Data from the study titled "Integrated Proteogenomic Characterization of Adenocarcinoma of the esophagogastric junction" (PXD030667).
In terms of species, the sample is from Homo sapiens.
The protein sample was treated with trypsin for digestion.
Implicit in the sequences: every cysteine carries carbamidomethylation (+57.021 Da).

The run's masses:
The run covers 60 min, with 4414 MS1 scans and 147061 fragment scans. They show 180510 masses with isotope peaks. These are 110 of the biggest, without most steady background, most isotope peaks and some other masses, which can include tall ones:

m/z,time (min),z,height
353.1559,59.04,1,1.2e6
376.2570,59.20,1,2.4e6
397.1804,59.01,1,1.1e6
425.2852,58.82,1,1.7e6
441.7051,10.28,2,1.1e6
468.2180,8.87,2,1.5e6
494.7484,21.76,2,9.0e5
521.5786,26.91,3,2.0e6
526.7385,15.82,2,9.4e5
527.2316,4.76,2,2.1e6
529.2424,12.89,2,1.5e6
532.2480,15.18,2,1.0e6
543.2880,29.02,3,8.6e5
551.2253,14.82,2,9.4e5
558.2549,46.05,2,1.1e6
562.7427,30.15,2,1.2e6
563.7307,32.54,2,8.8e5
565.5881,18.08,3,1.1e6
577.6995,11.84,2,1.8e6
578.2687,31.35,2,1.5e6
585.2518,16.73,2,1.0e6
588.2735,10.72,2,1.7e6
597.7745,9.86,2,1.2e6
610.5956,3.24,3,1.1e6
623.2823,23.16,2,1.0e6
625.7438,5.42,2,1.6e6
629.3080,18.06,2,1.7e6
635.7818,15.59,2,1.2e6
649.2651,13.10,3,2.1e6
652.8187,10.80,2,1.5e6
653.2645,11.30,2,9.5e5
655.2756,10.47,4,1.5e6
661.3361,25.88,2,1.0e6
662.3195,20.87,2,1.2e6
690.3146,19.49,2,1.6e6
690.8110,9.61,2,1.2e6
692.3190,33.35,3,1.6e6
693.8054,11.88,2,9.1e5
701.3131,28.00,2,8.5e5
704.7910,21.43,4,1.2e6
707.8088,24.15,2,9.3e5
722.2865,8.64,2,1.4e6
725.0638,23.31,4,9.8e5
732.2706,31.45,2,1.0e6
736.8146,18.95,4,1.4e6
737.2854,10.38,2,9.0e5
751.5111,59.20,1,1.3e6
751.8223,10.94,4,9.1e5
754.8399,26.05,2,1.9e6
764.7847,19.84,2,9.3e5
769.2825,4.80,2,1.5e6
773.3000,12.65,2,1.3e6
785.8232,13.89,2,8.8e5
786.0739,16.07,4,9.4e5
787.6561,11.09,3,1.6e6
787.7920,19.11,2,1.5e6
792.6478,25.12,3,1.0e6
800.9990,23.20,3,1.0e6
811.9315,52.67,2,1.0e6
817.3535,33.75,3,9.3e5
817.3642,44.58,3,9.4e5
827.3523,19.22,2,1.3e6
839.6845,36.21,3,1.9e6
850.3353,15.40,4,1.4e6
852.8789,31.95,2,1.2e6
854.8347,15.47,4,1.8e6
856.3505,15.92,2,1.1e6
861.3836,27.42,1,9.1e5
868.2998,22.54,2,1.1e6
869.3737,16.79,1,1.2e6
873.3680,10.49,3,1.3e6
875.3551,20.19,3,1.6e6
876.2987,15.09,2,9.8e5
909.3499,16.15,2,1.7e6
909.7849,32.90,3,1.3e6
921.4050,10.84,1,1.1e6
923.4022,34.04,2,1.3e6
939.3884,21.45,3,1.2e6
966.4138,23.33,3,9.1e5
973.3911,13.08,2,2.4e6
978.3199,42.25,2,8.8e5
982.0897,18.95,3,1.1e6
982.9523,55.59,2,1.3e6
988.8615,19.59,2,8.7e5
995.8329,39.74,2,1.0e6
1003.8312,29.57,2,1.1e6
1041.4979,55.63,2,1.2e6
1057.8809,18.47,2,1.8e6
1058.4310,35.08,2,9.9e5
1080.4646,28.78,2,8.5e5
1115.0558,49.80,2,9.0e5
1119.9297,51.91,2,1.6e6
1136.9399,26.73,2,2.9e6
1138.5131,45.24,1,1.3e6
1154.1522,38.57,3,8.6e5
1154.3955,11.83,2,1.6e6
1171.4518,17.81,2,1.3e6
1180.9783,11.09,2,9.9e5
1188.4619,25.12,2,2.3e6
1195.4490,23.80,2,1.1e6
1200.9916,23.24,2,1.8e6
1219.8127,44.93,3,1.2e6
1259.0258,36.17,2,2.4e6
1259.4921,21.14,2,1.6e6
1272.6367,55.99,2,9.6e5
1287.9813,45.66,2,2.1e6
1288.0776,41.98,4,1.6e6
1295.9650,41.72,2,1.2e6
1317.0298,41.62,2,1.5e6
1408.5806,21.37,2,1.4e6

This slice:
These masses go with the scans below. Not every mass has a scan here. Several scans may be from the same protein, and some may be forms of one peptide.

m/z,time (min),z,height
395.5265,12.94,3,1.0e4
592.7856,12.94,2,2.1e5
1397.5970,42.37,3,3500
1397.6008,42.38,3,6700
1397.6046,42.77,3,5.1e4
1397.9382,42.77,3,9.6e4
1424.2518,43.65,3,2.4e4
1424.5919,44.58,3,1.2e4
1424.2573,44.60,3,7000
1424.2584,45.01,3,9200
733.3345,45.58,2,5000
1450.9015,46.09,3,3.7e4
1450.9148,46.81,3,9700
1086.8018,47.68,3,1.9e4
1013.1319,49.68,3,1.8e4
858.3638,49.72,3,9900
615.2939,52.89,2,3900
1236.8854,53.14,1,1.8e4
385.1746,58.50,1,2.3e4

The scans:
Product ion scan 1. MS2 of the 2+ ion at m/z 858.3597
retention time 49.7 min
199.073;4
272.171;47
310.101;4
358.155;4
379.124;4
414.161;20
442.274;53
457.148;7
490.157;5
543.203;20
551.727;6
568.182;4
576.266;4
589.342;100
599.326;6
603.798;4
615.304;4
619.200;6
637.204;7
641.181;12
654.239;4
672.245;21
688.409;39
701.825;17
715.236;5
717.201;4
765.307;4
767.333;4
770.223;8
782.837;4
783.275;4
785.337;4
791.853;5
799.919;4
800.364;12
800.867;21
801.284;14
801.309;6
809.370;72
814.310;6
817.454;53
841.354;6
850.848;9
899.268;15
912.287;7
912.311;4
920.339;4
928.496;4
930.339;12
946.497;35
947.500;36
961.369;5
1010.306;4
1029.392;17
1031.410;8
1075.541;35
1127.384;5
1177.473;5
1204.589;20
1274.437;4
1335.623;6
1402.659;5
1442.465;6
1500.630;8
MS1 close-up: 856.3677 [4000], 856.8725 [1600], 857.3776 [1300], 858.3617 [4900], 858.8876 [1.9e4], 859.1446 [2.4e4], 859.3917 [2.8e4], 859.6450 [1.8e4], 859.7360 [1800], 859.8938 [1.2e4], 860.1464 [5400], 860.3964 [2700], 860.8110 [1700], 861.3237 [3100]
Possible sequences: {"SQS[Phospho]EEEEEVFGIPR": "98%"}
Source protein: EF-hand calcium-binding domain-containing protein 4B (CRACR2A, Q9BSW2)
Peak identities: 199.073: b2-NH3, 272.171: y2, 414.161: b4-H3PO4, 442.274: y4, 543.203: b5-H3PO4, 589.342: y5, 641.181: b5, 672.245: b6-H3PO4, 688.409: y6, 701.825: y12-H3PO4++, 770.223: b6, 801.284: b7-H3PO4, 809.370: precursor-H3PO4++, 817.454: y7, 899.268: b7, 928.496: y8-H2O, 930.339: b8-H3PO4, 946.497: y8, 947.500: y8 13C, 1010.306: b8-H2O, 1029.392: b9-H3PO4, 1075.541: y9, 1127.384: b9, 1204.589: y10, 1274.437: b10, 1402.659: y12-H3PO4, 1500.630: y12

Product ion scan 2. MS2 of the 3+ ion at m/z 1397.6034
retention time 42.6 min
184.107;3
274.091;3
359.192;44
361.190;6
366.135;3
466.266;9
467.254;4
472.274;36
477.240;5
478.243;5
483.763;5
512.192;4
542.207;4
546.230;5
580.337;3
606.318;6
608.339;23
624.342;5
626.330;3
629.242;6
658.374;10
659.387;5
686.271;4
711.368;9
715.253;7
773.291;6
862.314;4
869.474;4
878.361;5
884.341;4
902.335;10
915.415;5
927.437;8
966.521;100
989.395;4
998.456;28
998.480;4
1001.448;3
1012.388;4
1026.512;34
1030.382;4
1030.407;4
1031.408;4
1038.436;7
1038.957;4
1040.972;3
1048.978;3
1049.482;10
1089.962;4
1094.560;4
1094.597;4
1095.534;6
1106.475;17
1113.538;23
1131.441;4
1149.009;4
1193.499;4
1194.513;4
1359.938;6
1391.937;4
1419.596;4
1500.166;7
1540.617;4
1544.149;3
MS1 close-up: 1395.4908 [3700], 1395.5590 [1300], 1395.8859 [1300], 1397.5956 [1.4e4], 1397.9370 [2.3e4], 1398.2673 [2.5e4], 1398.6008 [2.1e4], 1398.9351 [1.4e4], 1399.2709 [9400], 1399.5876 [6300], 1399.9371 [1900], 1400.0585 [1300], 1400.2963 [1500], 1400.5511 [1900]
Possible sequences: {"APTPVSASSEVS[Phospho]PESQEDSETPAEEDSGSEQPPNSVLPDK": "25%", "APTPVSASSEVSPESQEDSETPAEEDSGS[Phospho]EQPPNSVLPDK": "20%", "APTPVSASSEVSPES[Phospho]QEDSETPAEEDSGSEQPPNSVLPDK": "15%", "APTPVSASSEVSPESQEDS[Phospho]ETPAEEDSGSEQPPNSVLPDK": "15%"}
Source protein: Pleckstrin homology domain-containing family O member 2 (PLEKHO2, Q8TD55), if the peptide is right
Peak identities for the leading candidate: 359.192: y3, 466.266: b5, 472.274: y4, 483.763: y9++, 542.207: int PAEED, 606.318: b7-H2O, 608.339: int PPNSVL, 624.342: b7, 629.242: int PAEEDS, 658.374: y6, 711.368: b8, 869.474: y8, 927.437: b10, 966.521: y9, 998.456: y19++, 1026.512: b11, 1048.978: y20++, 1094.597: y10, 1095.534: b12-H3PO4, 1193.499: b12, 1391.937: precursor-NH3+++, 1419.596: b14

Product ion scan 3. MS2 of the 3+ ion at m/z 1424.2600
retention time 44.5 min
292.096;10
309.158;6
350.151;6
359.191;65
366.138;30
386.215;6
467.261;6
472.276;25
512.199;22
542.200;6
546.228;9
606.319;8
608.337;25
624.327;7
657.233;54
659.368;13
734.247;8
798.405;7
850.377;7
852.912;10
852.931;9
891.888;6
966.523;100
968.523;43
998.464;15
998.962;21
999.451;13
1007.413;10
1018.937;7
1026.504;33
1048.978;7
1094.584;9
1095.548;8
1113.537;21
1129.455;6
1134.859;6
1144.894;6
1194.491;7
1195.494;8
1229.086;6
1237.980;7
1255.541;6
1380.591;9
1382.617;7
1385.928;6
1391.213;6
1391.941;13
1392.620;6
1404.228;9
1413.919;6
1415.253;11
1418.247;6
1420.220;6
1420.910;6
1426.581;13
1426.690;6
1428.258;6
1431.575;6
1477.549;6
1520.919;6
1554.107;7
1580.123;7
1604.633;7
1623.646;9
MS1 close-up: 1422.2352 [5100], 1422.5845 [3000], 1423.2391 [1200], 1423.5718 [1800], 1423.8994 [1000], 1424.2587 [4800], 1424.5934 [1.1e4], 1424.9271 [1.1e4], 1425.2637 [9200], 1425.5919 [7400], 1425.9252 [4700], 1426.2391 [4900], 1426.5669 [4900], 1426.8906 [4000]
Possible sequences: {"APTPVSASSEVSPESQEDSET[Phospho]PAEEDSGS[Phospho]EQPPNSVLPDK": "15%", "APTPVSASSEVSPESQEDSETPAEEDS[Phospho]GS[Phospho]EQPPNSVLPDK": "10%", "APTPVSASSEVSPES[Phospho]QEDSETPAEEDSGS[Phospho]EQPPNSVLPDK": "10%", "APTPVSASSEVSPES[Phospho]QEDS[Phospho]ETPAEEDSGSEQPPNSVLPDK": "5%"}
Source protein: Pleckstrin homology domain-containing family O member 2 (PLEKHO2, Q8TD55), if the peptide is right
Peak identities for the leading candidate: 359.191: y3, 472.276: y4, 606.319: b7-H2O, 608.337: int PPNSVL, 624.327: b7, 798.405: b9, 966.523: y9, 1026.504: b11, 1094.584: y10, 1095.548: b12-H2O, 1113.537: b12, 1418.247: precursor-H2O+++, 1426.690: b15, 1623.646: y30-H3PO4++

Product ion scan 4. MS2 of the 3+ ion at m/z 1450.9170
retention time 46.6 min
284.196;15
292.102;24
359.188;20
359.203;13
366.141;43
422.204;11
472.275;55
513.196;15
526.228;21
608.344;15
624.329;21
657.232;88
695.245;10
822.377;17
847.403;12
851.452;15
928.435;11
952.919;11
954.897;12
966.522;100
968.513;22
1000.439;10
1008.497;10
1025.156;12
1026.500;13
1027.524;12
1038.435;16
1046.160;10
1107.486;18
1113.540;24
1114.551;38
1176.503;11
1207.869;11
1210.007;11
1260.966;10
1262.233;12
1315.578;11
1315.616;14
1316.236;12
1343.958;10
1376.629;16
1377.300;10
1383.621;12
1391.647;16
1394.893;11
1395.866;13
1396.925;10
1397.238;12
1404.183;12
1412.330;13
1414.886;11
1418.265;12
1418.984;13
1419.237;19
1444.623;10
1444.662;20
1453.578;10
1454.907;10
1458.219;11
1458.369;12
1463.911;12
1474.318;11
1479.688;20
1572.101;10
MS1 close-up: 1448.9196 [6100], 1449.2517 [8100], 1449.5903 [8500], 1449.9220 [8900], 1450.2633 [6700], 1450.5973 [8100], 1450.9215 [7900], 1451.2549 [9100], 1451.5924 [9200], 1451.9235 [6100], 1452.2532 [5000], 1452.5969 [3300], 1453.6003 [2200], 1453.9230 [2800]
Possible sequences: {"APTPVSASSEVSPES[Phospho]QEDSET[Phospho]PAEEDSGS[Phospho]EQPPNSVLPDK": "15%", "APTPVSASSEVSPESQEDS[Phospho]ET[Phospho]PAEEDSGS[Phospho]EQPPNSVLPDK": "10%", "APTPVSASSEVSPES[Phospho]QEDS[Phospho]ETPAEEDSGS[Phospho]EQPPNSVLPDK": "10%", "APTPVSASSEVS[Phospho]PES[Phospho]QEDSETPAEEDSGS[Phospho]EQPPNSVLPDK": "5%"}
Source protein: Pleckstrin homology domain-containing family O member 2 (PLEKHO2, Q8TD55), if the peptide is right
Peak identities for the leading candidate: 359.188: y3, 472.275: y4, 624.329: b7, 851.452: y8-H2O, 966.522: y9, 1008.497: b11-H2O, 1026.500: b11, 1038.435: y19++, 1113.540: b12, 1418.265: precursor-H3PO4+++

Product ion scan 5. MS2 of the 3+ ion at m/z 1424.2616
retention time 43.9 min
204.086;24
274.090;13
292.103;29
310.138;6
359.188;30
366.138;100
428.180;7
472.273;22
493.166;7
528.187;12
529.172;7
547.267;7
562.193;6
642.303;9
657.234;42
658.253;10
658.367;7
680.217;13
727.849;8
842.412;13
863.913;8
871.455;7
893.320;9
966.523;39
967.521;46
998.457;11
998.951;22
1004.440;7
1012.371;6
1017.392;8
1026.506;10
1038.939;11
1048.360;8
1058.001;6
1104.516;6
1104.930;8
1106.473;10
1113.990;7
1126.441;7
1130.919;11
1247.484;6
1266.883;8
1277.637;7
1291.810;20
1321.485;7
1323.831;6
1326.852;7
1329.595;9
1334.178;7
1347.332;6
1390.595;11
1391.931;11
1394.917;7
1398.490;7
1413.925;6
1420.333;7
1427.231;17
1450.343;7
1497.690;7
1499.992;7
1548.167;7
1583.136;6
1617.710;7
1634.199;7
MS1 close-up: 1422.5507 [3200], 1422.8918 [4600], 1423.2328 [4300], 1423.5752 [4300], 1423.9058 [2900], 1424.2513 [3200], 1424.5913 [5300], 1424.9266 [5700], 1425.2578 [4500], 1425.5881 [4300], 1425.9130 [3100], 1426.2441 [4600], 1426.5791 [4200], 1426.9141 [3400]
Possible sequences: {"APTPVS[Phospho]ASSEVSPESQEDSETPAEEDSGS[Phospho]EQPPNSVLPDK": "10%", "APTPVSAS[Phospho]SEVSPESQEDSETPAEEDSGS[Phospho]EQPPNSVLPDK": "5%", "APT[Phospho]PVSASSEVSPESQEDSETPAEEDSGS[Phospho]EQPPNSVLPDK": "5%", "APTPVSASS[Phospho]EVSPESQEDSETPAEEDSGS[Phospho]EQPPNSVLPDK": "5%"}
Source protein: Pleckstrin homology domain-containing family O member 2 (PLEKHO2, Q8TD55), if the peptide is right
Peak identities for the leading candidate: 359.188: y3, 472.273: y4, 658.367: y6, 966.523: y9, 967.521: y9 13C, 1104.516: y21-H3PO4++, 1106.473: b11, 1390.595: y12, 1583.136: y29++

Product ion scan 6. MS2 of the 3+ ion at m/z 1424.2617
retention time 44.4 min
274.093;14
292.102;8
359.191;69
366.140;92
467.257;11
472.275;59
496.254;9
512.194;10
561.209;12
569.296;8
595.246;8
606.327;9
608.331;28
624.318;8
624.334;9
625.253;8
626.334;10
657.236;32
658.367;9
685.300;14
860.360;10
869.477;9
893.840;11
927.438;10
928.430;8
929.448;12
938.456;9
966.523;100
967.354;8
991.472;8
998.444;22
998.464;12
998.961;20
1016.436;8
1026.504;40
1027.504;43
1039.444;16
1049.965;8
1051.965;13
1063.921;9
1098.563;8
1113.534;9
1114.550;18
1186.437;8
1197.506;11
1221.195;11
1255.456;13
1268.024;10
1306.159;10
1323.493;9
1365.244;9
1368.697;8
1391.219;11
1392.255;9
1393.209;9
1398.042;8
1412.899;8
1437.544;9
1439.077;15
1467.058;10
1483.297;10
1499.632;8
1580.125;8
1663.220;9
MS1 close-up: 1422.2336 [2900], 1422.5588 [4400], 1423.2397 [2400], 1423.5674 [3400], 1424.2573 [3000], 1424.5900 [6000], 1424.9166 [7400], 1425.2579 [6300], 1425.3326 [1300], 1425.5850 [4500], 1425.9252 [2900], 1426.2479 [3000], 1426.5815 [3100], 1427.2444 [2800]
Possible sequences: {"APTPVSASSEVSPESQEDSET[Phospho]PAEEDSGS[Phospho]EQPPNSVLPDK": "20%", "APTPVSASSEVSPES[Phospho]QEDSETPAEEDSGS[Phospho]EQPPNSVLPDK": "10%", "APTPVSASSEVSPESQEDSETPAEEDS[Phospho]GS[Phospho]EQPPNSVLPDK": "10%", "APTPVSASSEVSPESQEDS[Phospho]ETPAEEDSGS[Phospho]EQPPNSVLPDK": "5%"}
Source protein: Pleckstrin homology domain-containing family O member 2 (PLEKHO2, Q8TD55), if the peptide is right
Peak identities for the leading candidate: 359.191: y3, 472.275: y4, 606.327: b7-H2O, 624.334: b7, 658.367: y6, 869.477: y8, 927.438: b10, 966.523: y9, 1026.504: b11, 1027.504: b11 13C, 1113.534: b12

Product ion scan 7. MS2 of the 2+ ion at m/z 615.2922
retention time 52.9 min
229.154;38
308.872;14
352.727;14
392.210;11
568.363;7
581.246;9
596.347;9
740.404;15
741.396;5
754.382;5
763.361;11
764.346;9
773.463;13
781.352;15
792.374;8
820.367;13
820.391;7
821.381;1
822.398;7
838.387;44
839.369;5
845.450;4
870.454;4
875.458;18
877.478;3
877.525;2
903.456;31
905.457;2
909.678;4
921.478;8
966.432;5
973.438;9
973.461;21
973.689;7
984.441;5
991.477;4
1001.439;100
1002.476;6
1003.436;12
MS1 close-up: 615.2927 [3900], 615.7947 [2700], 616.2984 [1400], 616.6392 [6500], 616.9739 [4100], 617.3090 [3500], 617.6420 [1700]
Possible sequences: {"RSS[Phospho]LGLSGYPL": "60%", "RS[Phospho]SLGLSGYPL": "40%"}
Source protein: EF-hand calcium-binding domain-containing protein 4B (CRACR2A, Q9BSW2)
Peak identities for the leading candidate: 229.154: y2, 581.246: b5, 596.347: b6-H3PO4, 740.404: b8-H3PO4, 763.361: b7-H2O, 764.346: b7-NH3, 781.352: b7, 820.367: b8-H2O, 838.387: b8, 903.456: b9-H3PO4, 1001.439: b9

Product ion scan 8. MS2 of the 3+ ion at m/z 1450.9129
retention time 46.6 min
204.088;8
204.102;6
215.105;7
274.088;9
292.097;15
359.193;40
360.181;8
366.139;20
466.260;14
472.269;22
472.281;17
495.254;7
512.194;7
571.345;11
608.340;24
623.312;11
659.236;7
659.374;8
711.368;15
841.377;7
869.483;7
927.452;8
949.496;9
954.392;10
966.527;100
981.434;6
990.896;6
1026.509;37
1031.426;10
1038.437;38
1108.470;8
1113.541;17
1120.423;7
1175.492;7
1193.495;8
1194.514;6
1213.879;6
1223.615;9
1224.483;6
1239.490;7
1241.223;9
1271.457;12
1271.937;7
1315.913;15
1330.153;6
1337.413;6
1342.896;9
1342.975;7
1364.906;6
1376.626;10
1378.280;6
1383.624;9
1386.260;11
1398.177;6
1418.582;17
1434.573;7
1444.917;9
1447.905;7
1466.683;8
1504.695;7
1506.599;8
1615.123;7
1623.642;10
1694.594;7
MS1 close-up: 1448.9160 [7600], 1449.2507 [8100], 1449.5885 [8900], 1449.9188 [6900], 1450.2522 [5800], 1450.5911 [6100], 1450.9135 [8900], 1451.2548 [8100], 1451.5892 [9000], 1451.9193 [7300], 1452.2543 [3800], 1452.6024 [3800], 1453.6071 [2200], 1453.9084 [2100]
Possible sequences: {"APTPVSASSEVSPES[Phospho]QEDSET[Phospho]PAEEDSGS[Phospho]EQPPNSVLPDK": "25%", "APTPVSASSEVSPESQEDSET[Phospho]PAEEDS[Phospho]GS[Phospho]EQPPNSVLPDK": "15%", "APTPVSASSEVSPES[Phospho]QEDS[Phospho]ETPAEEDS[Phospho]GSEQPPNSVLPDK": "15%", "APTPVSASSEVSPES[Phospho]QEDSET[Phospho]PAEEDS[Phospho]GSEQPPNSVLPDK": "10%"}
Source protein: Pleckstrin homology domain-containing family O member 2 (PLEKHO2, Q8TD55), if the peptide is right
Peak identities for the leading candidate: 359.193: y3, 466.260: b5, 472.281: y4, 495.254: int PPNSV, 571.345: y5, 608.340: int PPNSVL, 711.368: b8, 869.483: y8, 927.452: b10, 949.496: y9-NH3, 954.392: y17++, 966.527: y9, 1026.509: b11, 1038.437: y19++, 1113.541: b12, 1120.423: y20-NH3++, 1193.495: y21++, 1223.615: y11, 1444.917: precursor-H2O+++

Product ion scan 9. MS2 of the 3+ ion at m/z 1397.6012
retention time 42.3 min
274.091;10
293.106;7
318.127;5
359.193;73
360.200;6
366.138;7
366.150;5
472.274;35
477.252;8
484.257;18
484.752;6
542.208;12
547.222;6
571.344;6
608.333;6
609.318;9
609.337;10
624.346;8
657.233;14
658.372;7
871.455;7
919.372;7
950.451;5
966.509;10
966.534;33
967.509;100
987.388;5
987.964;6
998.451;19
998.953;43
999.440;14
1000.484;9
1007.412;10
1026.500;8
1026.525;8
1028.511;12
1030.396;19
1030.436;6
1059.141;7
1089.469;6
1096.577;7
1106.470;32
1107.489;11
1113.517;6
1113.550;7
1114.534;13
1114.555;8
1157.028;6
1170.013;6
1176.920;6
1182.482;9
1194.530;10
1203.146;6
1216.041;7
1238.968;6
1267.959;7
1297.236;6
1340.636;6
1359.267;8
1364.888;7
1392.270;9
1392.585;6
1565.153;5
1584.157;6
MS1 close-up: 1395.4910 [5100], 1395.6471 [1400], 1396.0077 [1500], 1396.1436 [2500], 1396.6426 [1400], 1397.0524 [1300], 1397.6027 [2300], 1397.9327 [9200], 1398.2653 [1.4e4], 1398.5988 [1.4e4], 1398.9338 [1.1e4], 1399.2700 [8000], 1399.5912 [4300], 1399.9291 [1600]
Possible sequences: {"APTPVSAS[Phospho]SEVSPESQEDSETPAEEDSGSEQPPNSVLPDK": "30%", "APTPVSASS[Phospho]EVSPESQEDSETPAEEDSGSEQPPNSVLPDK": "20%", "APTPVS[Phospho]ASSEVSPESQEDSETPAEEDSGSEQPPNSVLPDK": "15%", "APT[Phospho]PVSASSEVSPESQEDSETPAEEDSGSEQPPNSVLPDK": "15%"}
Source protein: Pleckstrin homology domain-containing family O member 2 (PLEKHO2, Q8TD55), if the peptide is right
Peak identities for the leading candidate: 359.193: y3, 472.274: y4, 542.208: int PAEED, 571.344: y5, 624.346: b7, 658.372: y6, 966.534: y9, 998.451: y19++, 998.953: y19++ 13C, 1007.412: b10, 1106.470: b11, 1113.517: y21++, 1157.028: y22++, 1584.157: y30-NH3++

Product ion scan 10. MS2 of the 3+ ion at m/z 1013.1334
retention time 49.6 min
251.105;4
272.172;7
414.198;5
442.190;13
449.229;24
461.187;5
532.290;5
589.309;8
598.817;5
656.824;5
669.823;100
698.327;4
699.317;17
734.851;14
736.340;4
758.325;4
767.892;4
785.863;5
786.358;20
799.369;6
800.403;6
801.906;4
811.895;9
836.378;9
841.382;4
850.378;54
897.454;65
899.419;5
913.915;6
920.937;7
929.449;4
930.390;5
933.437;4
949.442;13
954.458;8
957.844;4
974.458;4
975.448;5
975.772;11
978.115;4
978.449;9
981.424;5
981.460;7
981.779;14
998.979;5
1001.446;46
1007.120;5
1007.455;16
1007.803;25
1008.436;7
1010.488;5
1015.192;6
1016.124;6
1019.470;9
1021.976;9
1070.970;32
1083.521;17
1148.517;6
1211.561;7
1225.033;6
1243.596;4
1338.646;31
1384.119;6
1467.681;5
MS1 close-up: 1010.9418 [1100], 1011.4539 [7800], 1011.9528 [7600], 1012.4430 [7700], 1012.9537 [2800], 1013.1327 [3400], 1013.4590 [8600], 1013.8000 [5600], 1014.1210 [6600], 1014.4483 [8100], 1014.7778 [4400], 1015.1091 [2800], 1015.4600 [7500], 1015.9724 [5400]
Possible sequences: {"RSSLGLSGY[Phospho]PLTEEEPGTGEPGPGGPYPR": "75%", "RSSLGLS[Phospho]GYPLTEEEPGTGEPGPGGPYPR": "5%"}
Source protein: EF-hand calcium-binding domain-containing protein 4B (CRACR2A, Q9BSW2), if the peptide is right
Peak identities for the leading candidate: 272.172: y2, 442.190: int PGTGE, 449.229: y9++, 532.290: y4, 589.309: y5, 656.824: b12++, 669.823: y14++, 699.317: int PLTEEE, 785.863: b14++, 800.403: y8, 841.382: b15-H2O++, 850.378: b15++, 897.454: y9, 913.915: y18++, 1001.446: b9, 1007.120: precursor-H2O+++, 1007.455: precursor-NH3+++, 1010.488: y20-NH3++, 1070.970: b20++, 1083.521: y11, 1211.561: b11, 1225.033: b24++, 1338.646: y14, 1467.681: y15

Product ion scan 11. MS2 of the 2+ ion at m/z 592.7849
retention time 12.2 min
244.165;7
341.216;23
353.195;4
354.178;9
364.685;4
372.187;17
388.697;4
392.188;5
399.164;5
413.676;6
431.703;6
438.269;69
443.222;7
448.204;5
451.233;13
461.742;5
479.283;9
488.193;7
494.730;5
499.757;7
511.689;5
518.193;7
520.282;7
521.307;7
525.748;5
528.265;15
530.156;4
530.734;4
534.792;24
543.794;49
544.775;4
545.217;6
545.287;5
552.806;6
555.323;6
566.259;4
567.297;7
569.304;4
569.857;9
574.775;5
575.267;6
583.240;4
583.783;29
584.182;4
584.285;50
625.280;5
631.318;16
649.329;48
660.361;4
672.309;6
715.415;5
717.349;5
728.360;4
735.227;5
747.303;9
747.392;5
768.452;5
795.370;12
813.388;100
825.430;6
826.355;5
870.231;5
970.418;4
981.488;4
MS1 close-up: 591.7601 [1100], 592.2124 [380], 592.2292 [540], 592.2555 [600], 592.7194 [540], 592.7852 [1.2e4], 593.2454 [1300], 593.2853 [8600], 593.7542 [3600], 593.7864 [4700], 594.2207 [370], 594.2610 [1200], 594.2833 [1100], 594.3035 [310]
Possible sequences: {"EGGKPPT[Phospho]PPPK": "99%"}
Source protein: Pleckstrin homology domain-containing family O member 2 (PLEKHO2, Q8TD55)
Peak identities: 244.165: y2, 341.216: y3, 354.178: b4-H2O, 372.187: b4, 413.676: b8-H2O++, 438.269: y4, 451.233: b5-H2O, 479.283: y10-H3PO4++, 499.757: y9++, 521.307: y5-H3PO4, 528.265: y10++, 543.794: precursor-H3PO4++, 583.783: precursor-H2O++, 649.329: b7-H3PO4, 715.415: y7-H3PO4, 747.303: b7, 795.370: y7-H2O, 813.388: y7, 826.355: b8-H2O, 981.488: y9-NH3

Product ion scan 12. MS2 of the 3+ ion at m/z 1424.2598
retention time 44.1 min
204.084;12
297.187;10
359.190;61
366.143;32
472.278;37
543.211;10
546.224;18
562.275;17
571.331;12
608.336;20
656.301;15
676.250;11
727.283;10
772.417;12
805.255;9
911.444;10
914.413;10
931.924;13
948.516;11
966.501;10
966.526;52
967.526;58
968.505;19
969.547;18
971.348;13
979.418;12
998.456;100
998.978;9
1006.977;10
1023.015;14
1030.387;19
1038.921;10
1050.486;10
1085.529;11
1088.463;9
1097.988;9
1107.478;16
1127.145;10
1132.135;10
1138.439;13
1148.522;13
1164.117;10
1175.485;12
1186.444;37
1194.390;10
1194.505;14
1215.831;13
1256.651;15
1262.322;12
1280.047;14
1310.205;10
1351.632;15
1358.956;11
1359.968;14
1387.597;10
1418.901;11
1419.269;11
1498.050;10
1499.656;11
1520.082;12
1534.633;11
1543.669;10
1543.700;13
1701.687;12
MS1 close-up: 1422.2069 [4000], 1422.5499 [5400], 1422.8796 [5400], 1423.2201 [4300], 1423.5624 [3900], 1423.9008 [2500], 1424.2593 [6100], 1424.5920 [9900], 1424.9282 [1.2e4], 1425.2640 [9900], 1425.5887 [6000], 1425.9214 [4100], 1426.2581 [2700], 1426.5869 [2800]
Possible sequences: {"APT[Phospho]PVSASS[Phospho]EVSPESQEDSETPAEEDSGSEQPPNSVLPDK": "15%", "APT[Phospho]PVSAS[Phospho]SEVSPESQEDSETPAEEDSGSEQPPNSVLPDK": "15%", "APT[Phospho]PVS[Phospho]ASSEVSPESQEDSETPAEEDSGSEQPPNSVLPDK": "5%", "APTPVS[Phospho]ASS[Phospho]EVSPESQEDSETPAEEDSGSEQPPNSVLPDK": "5%"}
Source protein: Pleckstrin homology domain-containing family O member 2 (PLEKHO2, Q8TD55), if the peptide is right
Peak identities for the leading candidate: 359.190: y3, 472.278: y4, 546.224: b5, 608.336: int PPNSVL, 772.417: y7, 914.413: y17++, 948.516: y9-H2O, 966.526: y9, 967.526: y9 13C, 998.456: y19++, 1088.463: b11-H3PO4, 1148.522: y22-NH3++, 1175.485: b12-H3PO4, 1186.444: b11, 1499.656: y28++, 1534.633: y29-NH3++

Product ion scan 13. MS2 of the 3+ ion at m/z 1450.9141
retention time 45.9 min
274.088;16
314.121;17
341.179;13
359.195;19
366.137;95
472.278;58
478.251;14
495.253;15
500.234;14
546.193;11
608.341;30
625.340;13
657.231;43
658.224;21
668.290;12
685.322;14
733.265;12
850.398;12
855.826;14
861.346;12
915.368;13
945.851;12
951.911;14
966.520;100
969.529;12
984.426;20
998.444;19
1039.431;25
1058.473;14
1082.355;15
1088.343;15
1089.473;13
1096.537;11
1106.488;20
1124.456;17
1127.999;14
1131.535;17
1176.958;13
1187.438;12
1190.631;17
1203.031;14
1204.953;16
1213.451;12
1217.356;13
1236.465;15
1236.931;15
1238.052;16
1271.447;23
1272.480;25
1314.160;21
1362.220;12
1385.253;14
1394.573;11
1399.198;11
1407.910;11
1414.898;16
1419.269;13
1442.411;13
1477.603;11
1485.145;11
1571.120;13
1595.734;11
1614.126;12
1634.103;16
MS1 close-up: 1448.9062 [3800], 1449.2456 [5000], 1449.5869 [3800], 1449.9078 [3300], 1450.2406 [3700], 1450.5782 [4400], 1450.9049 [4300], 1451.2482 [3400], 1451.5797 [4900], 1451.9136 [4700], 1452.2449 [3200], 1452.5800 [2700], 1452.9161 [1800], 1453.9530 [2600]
Possible sequences: no confident match

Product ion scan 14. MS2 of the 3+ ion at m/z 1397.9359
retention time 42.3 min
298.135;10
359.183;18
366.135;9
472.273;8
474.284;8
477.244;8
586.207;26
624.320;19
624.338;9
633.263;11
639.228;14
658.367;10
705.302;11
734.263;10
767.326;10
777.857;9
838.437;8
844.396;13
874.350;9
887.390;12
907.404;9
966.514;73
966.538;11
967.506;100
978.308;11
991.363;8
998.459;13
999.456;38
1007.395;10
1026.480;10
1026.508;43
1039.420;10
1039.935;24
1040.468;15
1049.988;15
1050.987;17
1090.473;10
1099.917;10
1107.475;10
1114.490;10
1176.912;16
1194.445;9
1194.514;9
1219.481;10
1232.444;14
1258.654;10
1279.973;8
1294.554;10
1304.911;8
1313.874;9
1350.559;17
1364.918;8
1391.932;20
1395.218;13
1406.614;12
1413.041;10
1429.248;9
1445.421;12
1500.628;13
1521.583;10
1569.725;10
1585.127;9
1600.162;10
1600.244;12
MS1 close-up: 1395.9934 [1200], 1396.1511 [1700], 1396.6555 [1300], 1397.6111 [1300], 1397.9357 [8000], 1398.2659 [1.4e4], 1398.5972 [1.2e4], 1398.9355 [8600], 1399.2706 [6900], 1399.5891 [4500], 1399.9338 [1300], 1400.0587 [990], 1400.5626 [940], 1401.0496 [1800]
Possible sequences: {"APTPVSASSEVS[Phospho]PESQEDSETPAEEDSGSEQPPNSVLPDK picked at isotope +1": "20%", "APTPVSASSEVSPESQEDSET[Phospho]PAEEDSGSEQPPNSVLPDK picked at isotope +1": "10%", "APTPVSASSEVSPESQEDS[Phospho]ETPAEEDSGSEQPPNSVLPDK picked at isotope +1": "5%", "APT[Phospho]PVSASSEVSPESQEDSETPAEEDSGSEQPPNSVLPDK picked at isotope +1": "5%"}
Source protein: Pleckstrin homology domain-containing family O member 2 (PLEKHO2, Q8TD55), if the peptide is right
Peak identities for the leading candidate: 472.273: y4, 624.338: b7, 658.367: y6, 966.514: y9, 998.459: y19++, 1026.508: b11, 1040.468: y20-NH3++, 1364.918: precursor-H3PO4+++, 1391.932: precursor-NH3+++, 1569.725: y15

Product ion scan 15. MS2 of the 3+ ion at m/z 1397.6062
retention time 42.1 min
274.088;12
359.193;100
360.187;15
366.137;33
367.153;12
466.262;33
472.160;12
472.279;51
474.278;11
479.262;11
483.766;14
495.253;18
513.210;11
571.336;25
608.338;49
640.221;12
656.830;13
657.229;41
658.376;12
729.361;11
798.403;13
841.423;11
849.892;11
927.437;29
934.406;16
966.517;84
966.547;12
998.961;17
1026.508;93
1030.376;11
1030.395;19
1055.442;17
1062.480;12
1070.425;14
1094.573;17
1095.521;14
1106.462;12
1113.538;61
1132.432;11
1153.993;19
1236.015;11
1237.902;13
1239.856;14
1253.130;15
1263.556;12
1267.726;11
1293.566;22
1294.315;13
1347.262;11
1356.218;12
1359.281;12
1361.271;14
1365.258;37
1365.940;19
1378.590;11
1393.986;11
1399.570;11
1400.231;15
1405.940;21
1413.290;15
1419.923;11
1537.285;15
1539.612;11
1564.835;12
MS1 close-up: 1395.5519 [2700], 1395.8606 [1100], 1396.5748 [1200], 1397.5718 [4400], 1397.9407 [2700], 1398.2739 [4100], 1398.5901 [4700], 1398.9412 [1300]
Possible sequences: {"APTPVSASSEVSPESQEDSETPAEEDSGS[Phospho]EQPPNSVLPDK": "50%", "APTPVSASSEVSPESQEDSETPAEEDS[Phospho]GSEQPPNSVLPDK": "15%", "APTPVSASSEVSPESQEDSET[Phospho]PAEEDSGSEQPPNSVLPDK": "10%", "APTPVSASSEVSPES[Phospho]QEDSETPAEEDSGSEQPPNSVLPDK": "5%"}
Source protein: Pleckstrin homology domain-containing family O member 2 (PLEKHO2, Q8TD55)
Peak identities for the leading candidate: 359.193: y3, 466.262: b5, 472.279: y4, 483.766: y9++, 495.253: int PPNSV, 571.336: y5, 608.338: int PPNSVL, 658.376: y6, 798.403: b9, 927.437: b10, 966.517: y9, 1026.508: b11, 1094.573: y10, 1095.521: b12-H2O, 1113.538: b12, 1539.612: y28++

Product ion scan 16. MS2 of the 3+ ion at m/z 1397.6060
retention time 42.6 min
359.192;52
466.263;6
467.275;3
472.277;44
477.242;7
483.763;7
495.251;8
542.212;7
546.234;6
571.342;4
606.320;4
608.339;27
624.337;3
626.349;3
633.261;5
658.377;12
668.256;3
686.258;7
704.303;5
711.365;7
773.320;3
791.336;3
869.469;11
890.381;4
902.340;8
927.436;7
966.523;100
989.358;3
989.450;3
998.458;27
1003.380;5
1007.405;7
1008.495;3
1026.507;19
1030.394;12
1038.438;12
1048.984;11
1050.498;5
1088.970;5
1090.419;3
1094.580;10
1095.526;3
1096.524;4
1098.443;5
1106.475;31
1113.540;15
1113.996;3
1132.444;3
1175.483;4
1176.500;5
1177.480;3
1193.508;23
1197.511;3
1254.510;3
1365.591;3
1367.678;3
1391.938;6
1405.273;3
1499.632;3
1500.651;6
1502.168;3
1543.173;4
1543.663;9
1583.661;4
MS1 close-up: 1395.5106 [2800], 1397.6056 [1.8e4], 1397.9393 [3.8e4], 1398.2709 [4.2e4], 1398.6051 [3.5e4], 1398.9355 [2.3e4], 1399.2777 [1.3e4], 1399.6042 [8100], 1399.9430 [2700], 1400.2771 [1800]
Possible sequences: {"APT[Phospho]PVSASSEVSPESQEDSETPAEEDSGSEQPPNSVLPDK": "60%", "APTPVS[Phospho]ASSEVSPESQEDSETPAEEDSGSEQPPNSVLPDK": "20%"}
Source protein: Pleckstrin homology domain-containing family O member 2 (PLEKHO2, Q8TD55), if the peptide is right
Peak identities for the leading candidate: 359.192: y3, 472.277: y4, 483.763: y9++, 542.212: int PAEED, 546.234: b5, 571.342: y5, 606.320: b7-H3PO4, 608.339: int PPNSVL, 633.261: b6, 658.377: y6, 686.258: int PESQED, 704.303: b7, 773.320: b8-H2O, 791.336: b8, 869.469: y8, 966.523: y9, 989.450: y19-H2O++, 998.458: y19++, 1007.405: b10, 1008.495: b11-H3PO4, 1048.984: y20++, 1094.580: y10, 1095.526: b12-H3PO4, 1096.524: b12-H3PO4 13C, 1106.475: b11, 1175.483: b12-H2O, 1193.508: b12, 1367.678: y13, 1391.938: precursor-NH3+++, 1499.632: y28++, 1543.173: y29++, 1543.663: y29++ 13C

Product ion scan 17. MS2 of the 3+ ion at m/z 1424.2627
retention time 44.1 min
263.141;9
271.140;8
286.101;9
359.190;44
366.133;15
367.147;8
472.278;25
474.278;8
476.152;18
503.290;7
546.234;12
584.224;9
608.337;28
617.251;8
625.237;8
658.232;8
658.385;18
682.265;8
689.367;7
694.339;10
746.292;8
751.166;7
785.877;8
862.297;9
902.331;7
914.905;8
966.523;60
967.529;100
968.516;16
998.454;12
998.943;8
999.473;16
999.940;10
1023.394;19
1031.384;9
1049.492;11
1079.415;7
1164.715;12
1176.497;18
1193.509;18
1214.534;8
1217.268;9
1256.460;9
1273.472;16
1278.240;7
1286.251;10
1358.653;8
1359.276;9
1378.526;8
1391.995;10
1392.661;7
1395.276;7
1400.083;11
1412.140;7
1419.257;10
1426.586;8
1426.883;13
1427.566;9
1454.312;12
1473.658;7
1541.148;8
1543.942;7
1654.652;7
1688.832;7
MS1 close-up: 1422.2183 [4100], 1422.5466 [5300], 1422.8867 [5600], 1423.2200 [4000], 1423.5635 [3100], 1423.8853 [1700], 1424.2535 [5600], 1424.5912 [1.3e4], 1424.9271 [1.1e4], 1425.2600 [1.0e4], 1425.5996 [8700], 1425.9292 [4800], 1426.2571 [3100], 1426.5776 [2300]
Possible sequences: unknown

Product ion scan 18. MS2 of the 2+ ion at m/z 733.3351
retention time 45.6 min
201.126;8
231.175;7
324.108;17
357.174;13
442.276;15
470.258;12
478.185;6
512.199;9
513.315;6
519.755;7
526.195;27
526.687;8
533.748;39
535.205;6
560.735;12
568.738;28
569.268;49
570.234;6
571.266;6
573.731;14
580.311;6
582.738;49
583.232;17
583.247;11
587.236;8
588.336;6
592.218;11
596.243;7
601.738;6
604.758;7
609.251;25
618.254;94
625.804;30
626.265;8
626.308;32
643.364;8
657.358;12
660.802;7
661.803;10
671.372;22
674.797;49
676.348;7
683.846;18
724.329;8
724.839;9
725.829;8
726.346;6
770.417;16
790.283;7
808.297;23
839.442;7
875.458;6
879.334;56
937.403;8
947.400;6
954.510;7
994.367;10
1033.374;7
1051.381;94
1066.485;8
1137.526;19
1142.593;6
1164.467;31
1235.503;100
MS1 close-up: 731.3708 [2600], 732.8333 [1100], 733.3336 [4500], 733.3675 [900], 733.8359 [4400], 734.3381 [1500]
Possible sequences: {"DLGELS[Phospho]QEAPGLR picked at isotope +1": "65%"}
Source protein: Pleckstrin homology domain-containing family O member 2 (PLEKHO2, Q8TD55), if the peptide is right
Peak identities: 201.126: a2, 442.276: y4, 513.315: y5, 683.846: precursor-H3PO4++, 724.329: precursor-NH3++, 770.417: y7, 839.442: y8-H3PO4, 937.403: y8

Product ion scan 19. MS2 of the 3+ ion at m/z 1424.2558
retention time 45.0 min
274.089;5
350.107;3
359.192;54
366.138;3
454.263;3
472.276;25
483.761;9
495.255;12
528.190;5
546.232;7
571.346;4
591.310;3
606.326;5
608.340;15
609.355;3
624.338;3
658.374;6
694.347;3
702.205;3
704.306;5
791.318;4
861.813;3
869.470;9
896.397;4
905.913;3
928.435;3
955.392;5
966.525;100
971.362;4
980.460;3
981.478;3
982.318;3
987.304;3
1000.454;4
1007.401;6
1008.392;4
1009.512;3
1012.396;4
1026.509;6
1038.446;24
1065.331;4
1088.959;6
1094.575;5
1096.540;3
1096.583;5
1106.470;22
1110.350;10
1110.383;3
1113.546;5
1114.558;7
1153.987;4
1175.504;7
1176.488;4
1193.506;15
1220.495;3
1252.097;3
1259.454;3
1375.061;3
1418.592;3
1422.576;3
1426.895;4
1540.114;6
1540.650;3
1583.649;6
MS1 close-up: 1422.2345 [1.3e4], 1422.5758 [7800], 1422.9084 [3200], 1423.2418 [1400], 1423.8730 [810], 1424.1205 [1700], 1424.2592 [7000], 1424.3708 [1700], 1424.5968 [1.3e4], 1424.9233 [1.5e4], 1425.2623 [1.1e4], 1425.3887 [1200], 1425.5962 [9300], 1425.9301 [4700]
Possible sequences: {"APT[Phospho]PVSASSEVSPESQEDSETPAEEDSGS[Phospho]EQPPNSVLPDK": "60%", "APT[Phospho]PVSASSEVSPESQEDSETPAEEDS[Phospho]GSEQPPNSVLPDK": "25%"}
Source protein: Pleckstrin homology domain-containing family O member 2 (PLEKHO2, Q8TD55)
Peak identities for the leading candidate: 350.107: b3, 359.192: y3, 454.263: y4-H2O, 472.276: y4, 483.761: y9++, 495.255: int PPNSV, 546.232: b5, 571.346: y5, 606.326: b7-H3PO4, 608.340: int PPNSVL, 658.374: y6, 704.306: b7, 791.318: b8, 869.470: y8, 966.525: y9, 1007.401: b10, 1038.446: y19++, 1088.959: y20++, 1094.575: y10, 1106.470: b11, 1175.504: b12-H2O, 1193.506: b12, 1418.592: precursor-NH3+++

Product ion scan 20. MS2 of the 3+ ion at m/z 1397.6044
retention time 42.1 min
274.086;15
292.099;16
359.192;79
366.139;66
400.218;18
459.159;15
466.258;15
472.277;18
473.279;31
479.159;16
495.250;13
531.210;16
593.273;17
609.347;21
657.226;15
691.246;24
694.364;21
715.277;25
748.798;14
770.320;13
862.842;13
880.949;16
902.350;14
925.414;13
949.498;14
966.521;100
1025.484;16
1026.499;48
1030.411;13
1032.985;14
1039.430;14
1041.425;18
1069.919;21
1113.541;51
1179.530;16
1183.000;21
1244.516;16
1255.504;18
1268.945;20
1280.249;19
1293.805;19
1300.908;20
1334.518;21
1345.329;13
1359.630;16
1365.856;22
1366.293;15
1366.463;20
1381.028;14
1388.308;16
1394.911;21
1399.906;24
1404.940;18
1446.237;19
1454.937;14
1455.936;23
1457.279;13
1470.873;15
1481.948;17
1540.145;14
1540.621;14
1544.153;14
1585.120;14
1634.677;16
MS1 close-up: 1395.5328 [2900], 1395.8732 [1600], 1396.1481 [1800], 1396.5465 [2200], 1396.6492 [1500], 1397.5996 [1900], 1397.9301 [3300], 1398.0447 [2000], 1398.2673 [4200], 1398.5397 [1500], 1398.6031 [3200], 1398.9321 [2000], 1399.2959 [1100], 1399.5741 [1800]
Possible sequences: {"APTPVSASSEVSPESQEDSETPAEEDSGS[Phospho]EQPPNSVLPDK": "45%", "APTPVSASSEVSPESQEDSETPAEEDS[Phospho]GSEQPPNSVLPDK": "10%"}
Source protein: Pleckstrin homology domain-containing family O member 2 (PLEKHO2, Q8TD55), if the peptide is right
Peak identities for the leading candidate: 359.192: y3, 466.258: b5, 472.277: y4, 949.498: y9-NH3, 966.521: y9, 1026.499: b11, 1113.541: b12

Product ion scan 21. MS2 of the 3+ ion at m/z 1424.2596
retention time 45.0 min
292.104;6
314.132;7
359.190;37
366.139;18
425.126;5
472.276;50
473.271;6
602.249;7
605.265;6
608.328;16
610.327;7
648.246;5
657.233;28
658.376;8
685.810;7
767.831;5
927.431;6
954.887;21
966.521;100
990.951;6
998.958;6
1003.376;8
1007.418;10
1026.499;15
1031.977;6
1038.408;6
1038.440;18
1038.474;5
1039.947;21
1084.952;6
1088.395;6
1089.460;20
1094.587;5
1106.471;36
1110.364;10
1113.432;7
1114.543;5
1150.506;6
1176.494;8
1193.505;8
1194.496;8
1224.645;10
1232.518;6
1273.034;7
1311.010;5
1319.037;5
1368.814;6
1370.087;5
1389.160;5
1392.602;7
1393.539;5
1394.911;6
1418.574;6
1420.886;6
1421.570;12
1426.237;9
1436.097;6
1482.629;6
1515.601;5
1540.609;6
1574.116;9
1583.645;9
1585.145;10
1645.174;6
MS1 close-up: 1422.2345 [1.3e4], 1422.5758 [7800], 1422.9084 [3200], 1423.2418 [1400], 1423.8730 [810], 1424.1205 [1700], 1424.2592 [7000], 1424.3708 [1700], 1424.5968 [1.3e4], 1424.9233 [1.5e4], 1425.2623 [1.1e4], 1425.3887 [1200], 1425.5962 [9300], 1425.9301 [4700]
Possible sequences: {"APTPVSASSEVS[Phospho]PESQEDSETPAEEDSGS[Phospho]EQPPNSVLPDK": "30%", "APTPVS[Phospho]ASSEVSPESQEDSETPAEEDSGS[Phospho]EQPPNSVLPDK": "10%", "APTPVSAS[Phospho]SEVSPESQEDSETPAEEDSGS[Phospho]EQPPNSVLPDK": "10%", "APT[Phospho]PVSASSEVSPESQEDSETPAEEDSGS[Phospho]EQPPNSVLPDK": "10%"}
Source protein: Pleckstrin homology domain-containing family O member 2 (PLEKHO2, Q8TD55), if the peptide is right
Peak identities for the leading candidate: 314.132: int PES, 359.190: y3, 472.276: y4, 658.376: y6, 767.831: y14++, 927.431: b10, 966.521: y9, 1026.499: b11, 1038.440: y19++, 1094.587: y10, 1193.505: b12, 1319.037: y24++, 1418.574: precursor-NH3+++, 1574.116: y29-H3PO4++

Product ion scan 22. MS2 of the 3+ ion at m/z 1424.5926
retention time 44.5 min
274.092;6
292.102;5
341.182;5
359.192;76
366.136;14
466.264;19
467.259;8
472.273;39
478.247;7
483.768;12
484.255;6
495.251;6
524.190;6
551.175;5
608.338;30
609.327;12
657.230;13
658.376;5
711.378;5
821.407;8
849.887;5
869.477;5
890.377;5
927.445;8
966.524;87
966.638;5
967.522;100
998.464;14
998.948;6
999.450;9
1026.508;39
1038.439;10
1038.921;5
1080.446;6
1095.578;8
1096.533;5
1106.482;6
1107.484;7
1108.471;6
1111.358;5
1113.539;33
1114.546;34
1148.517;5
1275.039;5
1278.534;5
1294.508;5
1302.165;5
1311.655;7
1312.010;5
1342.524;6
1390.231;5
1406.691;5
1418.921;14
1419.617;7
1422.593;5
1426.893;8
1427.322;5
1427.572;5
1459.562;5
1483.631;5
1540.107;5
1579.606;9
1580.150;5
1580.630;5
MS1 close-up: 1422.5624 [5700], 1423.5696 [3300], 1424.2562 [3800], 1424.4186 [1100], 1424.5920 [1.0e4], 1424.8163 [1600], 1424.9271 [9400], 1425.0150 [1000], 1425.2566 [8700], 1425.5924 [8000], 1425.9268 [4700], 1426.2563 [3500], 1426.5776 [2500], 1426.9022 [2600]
Possible sequences: {"APTPVSASSEVSPESQEDSET[Phospho]PAEEDSGS[Phospho]EQPPNSVLPDK picked at isotope +1": "30%", "APTPVSASSEVSPESQEDS[Phospho]ETPAEEDSGS[Phospho]EQPPNSVLPDK picked at isotope +1": "20%", "APTPVSASSEVSPES[Phospho]QEDSETPAEEDSGS[Phospho]EQPPNSVLPDK picked at isotope +1": "15%"}
Source protein: Pleckstrin homology domain-containing family O member 2 (PLEKHO2, Q8TD55), if the peptide is right
Peak identities for the leading candidate: 341.182: y3-H2O, 359.192: y3, 466.264: b5, 472.273: y4, 483.768: y9++, 608.338: int PPNSVL, 658.376: y6, 711.378: b8, 869.477: y8, 927.445: b10, 966.524: y9, 967.522: y9 13C, 1026.508: b11, 1038.439: y19++, 1113.539: b12, 1114.546: b12 13C, 1294.508: y23++, 1579.606: y28++

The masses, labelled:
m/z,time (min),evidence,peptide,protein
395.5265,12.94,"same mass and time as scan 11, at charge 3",EGGKPPT[Phospho]PPPK,PLEKHO2
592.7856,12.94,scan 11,EGGKPPT[Phospho]PPPK,PLEKHO2
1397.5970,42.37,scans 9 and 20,APTPVSASSEVSPESQEDSETPAEEDSGS[Phospho]EQPPNSVLPDK (only a guess),"PLEKHO2, if the peptide is right"
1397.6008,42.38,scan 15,APTPVSASSEVSPESQEDSETPAEEDSGS[Phospho]EQPPNSVLPDK (site uncertain),PLEKHO2
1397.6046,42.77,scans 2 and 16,APT[Phospho]PVSASSEVSPESQEDSETPAEEDSGSEQPPNSVLPDK (uncertain),"PLEKHO2, if the peptide is right"
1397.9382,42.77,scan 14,APTPVSASSEVS[Phospho]PESQEDSETPAEEDSGSEQPPNSVLPDK picked at isotope +1 (only a guess),"PLEKHO2, if the peptide is right"
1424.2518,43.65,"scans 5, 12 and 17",APT[Phospho]PVSASS[Phospho]EVSPESQEDSETPAEEDSGSEQPPNSVLPDK (only a guess),"PLEKHO2, if the peptide is right"
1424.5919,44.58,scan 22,APTPVSASSEVSPESQEDSET[Phospho]PAEEDSGS[Phospho]EQPPNSVLPDK picked at isotope +1 (only a guess),"PLEKHO2, if the peptide is right"
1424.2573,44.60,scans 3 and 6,APTPVSASSEVSPESQEDSET[Phospho]PAEEDSGS[Phospho]EQPPNSVLPDK (only a guess),"PLEKHO2, if the peptide is right"
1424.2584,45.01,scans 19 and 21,APT[Phospho]PVSASSEVSPESQEDSETPAEEDSGS[Phospho]EQPPNSVLPDK (site uncertain),PLEKHO2
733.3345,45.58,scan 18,DLGELS[Phospho]QEAPGLR picked at isotope +1 (uncertain),"PLEKHO2, if the peptide is right"
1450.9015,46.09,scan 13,no label,-
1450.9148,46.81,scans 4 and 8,APTPVSASSEVSPES[Phospho]QEDSET[Phospho]PAEEDSGS[Phospho]EQPPNSVLPDK (only a guess),"PLEKHO2, if the peptide is right"
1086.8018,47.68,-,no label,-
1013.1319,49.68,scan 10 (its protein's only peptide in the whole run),RSSLGLSGY[Phospho]PLTEEEPGTGEPGPGGPYPR (uncertain),"CRACR2A, if the peptide is right (rests on one peptide)"
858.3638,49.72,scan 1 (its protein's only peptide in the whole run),SQS[Phospho]EEEEEVFGIPR,CRACR2A (rests on one peptide)
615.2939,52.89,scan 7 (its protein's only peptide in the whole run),RSS[Phospho]LGLSGYPL (site uncertain),CRACR2A (rests on one peptide)
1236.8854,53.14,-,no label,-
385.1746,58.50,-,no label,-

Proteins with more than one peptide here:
- Scans 1 and 7: 2 peptides of EF-hand calcium-binding domain-containing protein 4B (CRACR2A, Q9BSW2). These scans cover residues 424-448 of its 731 residues. Scan 10 may belong here too.
- Scans 11, 15 and 19: 2 peptides of Pleckstrin homology domain-containing family O member 2 (PLEKHO2, Q8TD55). These scans cover residues 230-269 and 305-315 of its 490 residues. Scans 2, 3, 4, 5, 6, 8, 9, 12, 14, 16, 18, 20, 21 and 22 may belong here too.